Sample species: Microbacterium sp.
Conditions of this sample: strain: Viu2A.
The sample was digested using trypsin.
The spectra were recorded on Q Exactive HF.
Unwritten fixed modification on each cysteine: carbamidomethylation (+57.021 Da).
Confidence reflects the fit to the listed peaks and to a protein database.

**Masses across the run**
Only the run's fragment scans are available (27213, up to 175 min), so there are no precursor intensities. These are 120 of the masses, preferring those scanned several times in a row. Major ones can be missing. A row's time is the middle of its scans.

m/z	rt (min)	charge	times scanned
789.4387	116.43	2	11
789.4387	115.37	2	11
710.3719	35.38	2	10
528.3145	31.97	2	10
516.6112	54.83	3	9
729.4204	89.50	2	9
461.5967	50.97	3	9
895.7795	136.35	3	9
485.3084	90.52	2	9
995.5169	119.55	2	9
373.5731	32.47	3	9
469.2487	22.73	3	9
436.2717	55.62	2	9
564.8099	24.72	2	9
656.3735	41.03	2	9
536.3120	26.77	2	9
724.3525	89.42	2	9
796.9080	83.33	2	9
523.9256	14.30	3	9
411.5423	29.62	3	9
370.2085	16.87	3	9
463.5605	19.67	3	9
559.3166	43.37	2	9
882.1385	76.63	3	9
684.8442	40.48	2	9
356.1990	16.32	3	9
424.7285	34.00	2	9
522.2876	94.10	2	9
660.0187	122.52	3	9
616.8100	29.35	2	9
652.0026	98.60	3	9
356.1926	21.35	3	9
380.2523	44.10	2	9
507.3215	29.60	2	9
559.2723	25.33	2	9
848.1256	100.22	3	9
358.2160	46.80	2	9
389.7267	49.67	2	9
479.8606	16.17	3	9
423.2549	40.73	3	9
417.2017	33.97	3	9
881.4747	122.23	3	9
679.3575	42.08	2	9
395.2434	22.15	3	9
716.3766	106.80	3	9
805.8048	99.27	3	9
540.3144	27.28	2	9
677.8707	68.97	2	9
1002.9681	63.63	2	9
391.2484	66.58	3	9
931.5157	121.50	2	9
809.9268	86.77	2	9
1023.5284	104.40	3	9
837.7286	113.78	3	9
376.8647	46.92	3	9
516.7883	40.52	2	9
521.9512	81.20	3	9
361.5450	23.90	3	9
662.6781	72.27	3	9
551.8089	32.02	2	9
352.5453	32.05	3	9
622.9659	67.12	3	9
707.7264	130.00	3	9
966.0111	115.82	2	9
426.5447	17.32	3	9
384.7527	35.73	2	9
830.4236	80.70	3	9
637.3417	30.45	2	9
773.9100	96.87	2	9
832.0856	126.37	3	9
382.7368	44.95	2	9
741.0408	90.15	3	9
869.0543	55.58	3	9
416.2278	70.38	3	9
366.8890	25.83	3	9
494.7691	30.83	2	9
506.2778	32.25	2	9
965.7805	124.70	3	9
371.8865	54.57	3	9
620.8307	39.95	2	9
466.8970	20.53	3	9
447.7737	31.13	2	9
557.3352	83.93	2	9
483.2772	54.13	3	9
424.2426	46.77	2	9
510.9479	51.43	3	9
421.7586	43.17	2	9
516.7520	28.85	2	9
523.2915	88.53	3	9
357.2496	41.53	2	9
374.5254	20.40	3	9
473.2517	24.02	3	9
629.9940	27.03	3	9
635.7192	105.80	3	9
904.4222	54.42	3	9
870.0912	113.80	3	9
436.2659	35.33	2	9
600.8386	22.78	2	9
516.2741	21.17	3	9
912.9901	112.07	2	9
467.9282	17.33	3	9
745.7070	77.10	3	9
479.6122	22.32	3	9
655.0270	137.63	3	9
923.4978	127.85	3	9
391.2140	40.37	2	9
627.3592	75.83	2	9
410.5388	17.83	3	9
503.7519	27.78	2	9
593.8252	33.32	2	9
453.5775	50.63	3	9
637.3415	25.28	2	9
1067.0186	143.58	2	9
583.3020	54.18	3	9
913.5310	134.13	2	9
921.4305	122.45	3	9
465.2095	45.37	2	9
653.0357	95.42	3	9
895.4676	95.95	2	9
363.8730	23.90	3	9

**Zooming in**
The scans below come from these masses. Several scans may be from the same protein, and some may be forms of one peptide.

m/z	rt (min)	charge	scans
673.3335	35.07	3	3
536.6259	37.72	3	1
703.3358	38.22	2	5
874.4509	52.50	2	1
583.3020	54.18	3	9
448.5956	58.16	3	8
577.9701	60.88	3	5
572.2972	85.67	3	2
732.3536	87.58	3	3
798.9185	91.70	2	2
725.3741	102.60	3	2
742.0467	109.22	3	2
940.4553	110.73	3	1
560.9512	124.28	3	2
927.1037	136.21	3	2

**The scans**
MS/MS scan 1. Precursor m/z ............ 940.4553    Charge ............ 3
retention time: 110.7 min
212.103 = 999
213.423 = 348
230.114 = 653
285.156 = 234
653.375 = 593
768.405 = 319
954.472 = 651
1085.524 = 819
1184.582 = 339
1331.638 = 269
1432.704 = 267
Sequence: ASAMLDDQQVAEKTFVMWDIIHDR
Confidence in the match: good
Peak assignments: b3-18 at 212.103, b3 at 230.114, y5 at 653.375, y6 at 768.405, y7 at 954.472, y8 at 1085.524, y9 at 1184.582, y10 at 1331.638, y11 at 1432.704

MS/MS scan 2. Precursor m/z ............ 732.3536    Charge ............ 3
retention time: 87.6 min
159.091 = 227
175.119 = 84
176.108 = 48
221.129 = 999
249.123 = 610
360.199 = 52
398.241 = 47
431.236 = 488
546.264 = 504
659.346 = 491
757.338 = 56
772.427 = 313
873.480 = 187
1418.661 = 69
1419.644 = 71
Sequence: TFMPTAKDEDWTLIDAGQR
Confidence in the match: firm
Peak assignments: imm. W at 159.091, y1 at 175.119, a2 at 221.129, b2 at 249.123, y3 at 360.199, internal-PTAK at 398.241, y4 at 431.236, y5 at 546.264, y6 at 659.346, y7 at 772.427, y8 at 873.480, y12 at 1418.661

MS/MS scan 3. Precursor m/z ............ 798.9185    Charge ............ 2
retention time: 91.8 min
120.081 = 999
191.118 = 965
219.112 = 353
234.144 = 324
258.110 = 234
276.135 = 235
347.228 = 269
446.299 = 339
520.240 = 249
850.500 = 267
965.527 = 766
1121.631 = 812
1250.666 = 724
Sequence: AFQEGVDFTGVVLSK
Confidence in the match: firm
Peak assignments: imm. F at 120.081, a2 at 191.118, b2 at 219.112, y2 at 234.144, internal-QE at 258.110, internal-FQ at 276.135, y3 at 347.228, y4 at 446.299, y8 at 850.500, y9 at 965.527, y12 at 1250.666

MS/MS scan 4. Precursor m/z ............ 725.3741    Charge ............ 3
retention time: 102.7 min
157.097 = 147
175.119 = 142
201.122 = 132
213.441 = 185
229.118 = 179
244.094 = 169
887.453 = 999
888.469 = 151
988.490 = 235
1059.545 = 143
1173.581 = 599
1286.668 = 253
Sequence: GVLDAPSTFINATPHMTFVR
Confidence in the match: good
Peak assignments: b2 at 157.097, y1 at 175.119, internal-LD-28 at 201.122, internal-LD at 229.118, y7 at 887.453, y8 at 988.490, y9 at 1059.545, y10 at 1173.581, y11 at 1286.668

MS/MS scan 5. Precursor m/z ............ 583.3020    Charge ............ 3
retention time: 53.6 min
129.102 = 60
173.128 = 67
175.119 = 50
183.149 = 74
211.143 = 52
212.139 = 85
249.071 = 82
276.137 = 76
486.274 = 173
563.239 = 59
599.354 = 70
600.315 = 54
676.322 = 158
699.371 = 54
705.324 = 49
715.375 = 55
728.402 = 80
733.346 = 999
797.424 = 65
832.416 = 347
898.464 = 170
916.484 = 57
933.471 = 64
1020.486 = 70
Sequence: M[Oxidation]KPIIESTVGIRGTDD
Confidence in the match: firm
Peak assignments: internal-PI-28 at 183.149, internal-PI at 211.143, b2-64 at 212.139, y2 at 249.071, b2 at 276.137, b4 at 486.274, y5 at 563.239, b5 at 599.354, y6 at 676.322, b6 at 728.402, y7 at 733.346, b7-18 at 797.424, y8 at 832.416, b8-18 at 898.464, b8 at 916.484, y9 at 933.471, y10 at 1020.486

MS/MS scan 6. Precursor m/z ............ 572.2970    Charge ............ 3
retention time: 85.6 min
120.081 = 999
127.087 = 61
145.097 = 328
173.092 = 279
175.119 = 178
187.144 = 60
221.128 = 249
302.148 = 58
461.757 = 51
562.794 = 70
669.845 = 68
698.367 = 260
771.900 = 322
Sequence: ATFGTLSDRLTETFR
Confidence in the match: good
Peak assignments: imm. F at 120.081, a2 at 145.097, b2 at 173.092, y1 at 175.119, b3-18 at 302.148, y7^2+ at 461.757, y9^2+ at 562.794, y12^2+ at 698.367, y13^2+ at 771.900

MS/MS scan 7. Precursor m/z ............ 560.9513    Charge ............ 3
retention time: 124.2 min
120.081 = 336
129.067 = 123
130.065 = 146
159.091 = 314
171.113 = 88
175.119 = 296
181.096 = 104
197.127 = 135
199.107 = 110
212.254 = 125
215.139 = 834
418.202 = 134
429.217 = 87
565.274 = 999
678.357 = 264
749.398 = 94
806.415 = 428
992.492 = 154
Sequence: EIPTFTWGAIFQDR
Confidence in the match: firm
Peak assignments: imm. F at 120.081, internal-GA at 129.067, imm. W at 159.091, internal-PT-28 at 171.113, y1 at 175.119, internal-PT-18 at 181.096, internal-PT at 199.107, a2 at 215.139, y3 at 418.202, y4 at 565.274, y5 at 678.357, y6 at 749.398, y7 at 806.415, y8 at 992.492

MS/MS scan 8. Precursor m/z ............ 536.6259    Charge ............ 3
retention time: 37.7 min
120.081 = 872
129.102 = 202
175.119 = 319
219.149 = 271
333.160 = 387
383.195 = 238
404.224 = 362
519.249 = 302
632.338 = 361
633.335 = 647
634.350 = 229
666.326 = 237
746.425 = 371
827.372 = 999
Sequence: RQQHDVVIIDTAGR
Confidence in the match: good
Peak assignments: y1 at 175.119, b5^2+ at 333.160, y4 at 404.224, y5 at 519.249, y6 at 632.338

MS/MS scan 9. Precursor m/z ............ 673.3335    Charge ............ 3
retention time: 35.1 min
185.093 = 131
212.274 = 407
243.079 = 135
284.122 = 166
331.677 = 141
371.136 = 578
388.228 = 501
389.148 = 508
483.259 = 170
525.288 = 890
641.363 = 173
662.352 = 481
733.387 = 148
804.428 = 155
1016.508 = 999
Sequence: EMQIKDGSIPDAAHHAAAR
Confidence in the match: good
Peak assignments: b2-18 at 243.079, internal-PDA at 284.122, y6^2+ at 331.677, b3-18 at 371.136, y4 at 388.228, b3 at 389.148, y5 at 525.288, y6 at 662.352, y7 at 733.387, y8 at 804.428, y10 at 1016.508

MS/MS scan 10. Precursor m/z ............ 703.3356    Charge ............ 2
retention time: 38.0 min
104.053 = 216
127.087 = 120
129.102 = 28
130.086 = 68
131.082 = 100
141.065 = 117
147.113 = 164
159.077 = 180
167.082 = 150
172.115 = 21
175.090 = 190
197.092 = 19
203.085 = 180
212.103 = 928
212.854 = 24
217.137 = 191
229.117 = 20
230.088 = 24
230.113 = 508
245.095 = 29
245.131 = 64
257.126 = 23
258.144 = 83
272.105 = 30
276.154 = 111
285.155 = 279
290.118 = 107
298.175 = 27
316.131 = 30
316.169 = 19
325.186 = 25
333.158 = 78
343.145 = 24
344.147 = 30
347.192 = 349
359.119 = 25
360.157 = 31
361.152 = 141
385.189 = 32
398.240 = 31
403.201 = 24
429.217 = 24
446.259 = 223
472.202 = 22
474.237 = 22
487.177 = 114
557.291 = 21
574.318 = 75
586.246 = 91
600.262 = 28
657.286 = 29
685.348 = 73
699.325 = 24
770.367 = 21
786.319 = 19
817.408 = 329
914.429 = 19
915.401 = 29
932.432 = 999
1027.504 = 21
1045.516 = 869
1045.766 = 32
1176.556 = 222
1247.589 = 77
Sequence: ASAMLDDQQVAEK
Confidence in the match: firm
Peak assignments: imm. M at 104.053, y1-18 at 129.102, y1-17 at 130.086, a2 at 131.082, b2-18 at 141.065, y1 at 147.113, b2 at 159.077, internal-AM-28 at 175.090, internal-AM at 203.085, b3-18 at 212.103, internal-ML-28 at 217.137, internal-LD at 229.117, b3 at 230.113, internal-ML at 245.131, internal-QQ at 257.126, y2-18 at 258.144, internal-SAM-18 at 272.105, y2 at 276.154, internal-SAM at 290.118, internal-AML at 316.169, a4 at 333.158, b4-18 at 343.145, internal-LDD at 344.147, y3 at 347.192, internal-DDQ at 359.119, internal-MLD at 360.157, b4 at 361.152, internal-SAML at 403.201, y4 at 446.259, internal-LDDQ at 472.202, b5 at 474.237, internal-DDQQ at 487.177, y5-17 at 557.291, y5 at 574.318, y6-17 at 685.348, y7 at 817.408, y8-18 at 914.429, y8-17 at 915.401, y8 at 932.432, y9-18 at 1027.504, y9 at 1045.516, y10 at 1176.556, y11 at 1247.589

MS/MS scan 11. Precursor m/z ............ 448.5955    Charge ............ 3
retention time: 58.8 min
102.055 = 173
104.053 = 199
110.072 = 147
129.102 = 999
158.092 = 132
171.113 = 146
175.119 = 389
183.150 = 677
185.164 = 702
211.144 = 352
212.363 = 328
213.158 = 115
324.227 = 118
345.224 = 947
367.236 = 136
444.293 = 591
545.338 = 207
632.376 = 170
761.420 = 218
Sequence: MKPIIESTVGIR
Confidence in the match: firm
Peak assignments: imm. E at 102.055, imm. M at 104.053, y1-17 at 158.092, internal-GI at 171.113, y1 at 175.119, internal-PI-28 at 183.150, internal-PI at 211.144, internal-PII at 324.227, y3 at 345.224, y4 at 444.293, y5 at 545.338, y6 at 632.376, y7 at 761.420

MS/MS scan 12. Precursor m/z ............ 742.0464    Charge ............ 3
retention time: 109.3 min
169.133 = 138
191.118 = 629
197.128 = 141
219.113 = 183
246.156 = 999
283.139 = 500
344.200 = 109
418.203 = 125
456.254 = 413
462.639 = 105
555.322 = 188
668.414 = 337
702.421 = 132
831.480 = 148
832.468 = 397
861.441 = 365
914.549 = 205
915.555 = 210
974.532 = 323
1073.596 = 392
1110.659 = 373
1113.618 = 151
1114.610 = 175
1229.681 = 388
Compared with scan 3, this peptide measures about 627.29 Da heavier. Recurring here: scan 3's b2. Moved by the same mass: that scan's y2 to 861.441 (y8 here), y3 to 974.532 (y9 here), y4 to 1073.596 (y10 here).
Sequence: AFQEGVDFTGVVLSKLDGDAR
Confidence in the match: good
Peak assignments: a2 at 191.118, b2 at 219.113, y2 at 246.156, y4 at 418.203, y8 at 861.441, y9 at 974.532, y10 at 1073.596, y12 at 1229.681
Looks chimeric with: HGPIALIEPGQPVFVLVPSPR (3+, m/z 741.76): y4 at 456.254, y5 at 555.322, y8 at 914.549, y10 at 1110.659

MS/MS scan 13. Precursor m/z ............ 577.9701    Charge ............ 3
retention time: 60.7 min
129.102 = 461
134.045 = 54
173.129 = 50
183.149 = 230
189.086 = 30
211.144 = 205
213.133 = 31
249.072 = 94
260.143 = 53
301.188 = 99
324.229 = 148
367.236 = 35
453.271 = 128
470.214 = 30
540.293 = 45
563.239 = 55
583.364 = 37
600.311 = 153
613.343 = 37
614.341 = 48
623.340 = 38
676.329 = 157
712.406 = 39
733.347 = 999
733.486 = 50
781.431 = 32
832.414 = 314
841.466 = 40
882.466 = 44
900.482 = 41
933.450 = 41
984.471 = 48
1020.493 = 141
Compared with scan 5, this peptide measures about 16.00 Da lighter. The peaks in common include scan 5's y2, y5, y6, y7, y8, y9 and y10. Moved by the same mass: that scan's b2 to 260.143, b5 to 583.364, b6 to 712.406, b8 to 900.482.
Sequence: MKPIIESTVGIRGTDD
Confidence in the match: firm
Peak assignments: y1 at 134.045, internal-PI-28 at 183.149, internal-ST at 189.086, internal-PI at 211.144, y2 at 249.072, b2 at 260.143, internal-PII at 324.229, internal-PIIE at 453.271, y5 at 563.239, b5 at 583.364, y6 at 676.329, b6 at 712.406, y7 at 733.347, b7-18 at 781.431, y8 at 832.414, b8-18 at 882.466, b8 at 900.482, y9 at 933.450, y10 at 1020.493

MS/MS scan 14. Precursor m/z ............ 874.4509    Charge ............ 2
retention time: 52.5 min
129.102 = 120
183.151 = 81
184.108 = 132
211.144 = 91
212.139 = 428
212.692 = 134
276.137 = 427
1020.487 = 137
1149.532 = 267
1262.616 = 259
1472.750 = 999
Sequence: M[Oxidation]KPIIESTVGIRGTDD
Confidence in the match: good
Peak assignments: internal-PI at 211.144, b2-64 at 212.139, b2 at 276.137, y10 at 1020.487, y11 at 1149.532, y12 at 1262.616, y14 at 1472.750

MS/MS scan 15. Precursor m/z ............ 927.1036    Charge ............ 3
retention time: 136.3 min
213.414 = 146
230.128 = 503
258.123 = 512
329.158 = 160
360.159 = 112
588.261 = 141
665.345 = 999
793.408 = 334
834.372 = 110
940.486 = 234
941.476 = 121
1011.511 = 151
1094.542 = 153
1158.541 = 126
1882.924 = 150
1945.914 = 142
Sequence: WAASDFGVPDFLDSLM[Oxidation]AFQPQQHR
Confidence in the match: good
Peak assignments: a2 at 230.128, b2 at 258.123, b3 at 329.158, internal-PDFLD at 588.261, y5 at 665.345, y6 at 793.408, b8 at 834.372, y7 at 940.486, y8 at 1011.511, y9-64 at 1094.542, y9 at 1158.541, y16 at 1945.914

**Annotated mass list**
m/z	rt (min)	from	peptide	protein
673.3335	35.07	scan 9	EMQIKDGSIPDAAHHAAAR	Uncharacterized protein (A0A4Y4B7H5)
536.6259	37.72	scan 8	RQQHDVVIIDTAGR	ffh
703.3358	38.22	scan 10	ASAMLDDQQVAEK	Uncharacterized protein (A0A4Y4B7H5)
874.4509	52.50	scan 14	M[Oxidation]KPIIESTVGIRGTDD	Uncharacterized protein (A0A4Y4B7H5)
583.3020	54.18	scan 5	M[Oxidation]KPIIESTVGIRGTDD	Uncharacterized protein (A0A4Y4B7H5)
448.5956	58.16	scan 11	MKPIIESTVGIR	Uncharacterized protein (A0A4Y4B7H5)
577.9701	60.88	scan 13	MKPIIESTVGIRGTDD	Uncharacterized protein (A0A4Y4B7H5)
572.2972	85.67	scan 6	ATFGTLSDRLTETFR	ffh
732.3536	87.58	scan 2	TFMPTAKDEDWTLIDAGQR	mqo
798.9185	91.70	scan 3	AFQEGVDFTGVVLSK	ffh
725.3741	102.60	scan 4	GVLDAPSTFINATPHMTFVR	mqo
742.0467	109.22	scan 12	AFQEGVDFTGVVLSKLDGDAR	ffh
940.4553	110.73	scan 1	ASAMLDDQQVAEKTFVMWDIIHDR	Uncharacterized protein (A0A4Y4B7H5)
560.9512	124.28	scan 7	EIPTFTWGAIFQDR	Uncharacterized protein (A0A4Y4B7H5)
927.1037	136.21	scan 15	WAASDFGVPDFLDSLM[Oxidation]AFQPQQHR	Uncharacterized protein (A0A4Y4B7H5)

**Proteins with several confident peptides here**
- Scans 1, 5, 7, 9, 10, 11, 13, 14 and 15: 7 peptides of Uncharacterized protein (MLI01_26230, A0A4Y4B7H5, Microbacterium maritypicum). These scans cover residues 45-63, 97-120, 197-210, 234-257 and 464-479 of its 479 residues.
- Scans 2 and 4: 2 peptides of Probable malate:quinone oxidoreductase (mqo, A0A4Y4B1B1, Microbacterium maritypicum). These scans cover residues 99-118 and 375-393 of its 490 residues.
- Scans 3, 6, 8 and 12: 4 peptides of Signal recognition particle protein (ffh, A0ACD4B1I5, Microbacterium maritypicum). These scans cover residues 2-16, 185-198 and 239-259 of its 519 residues.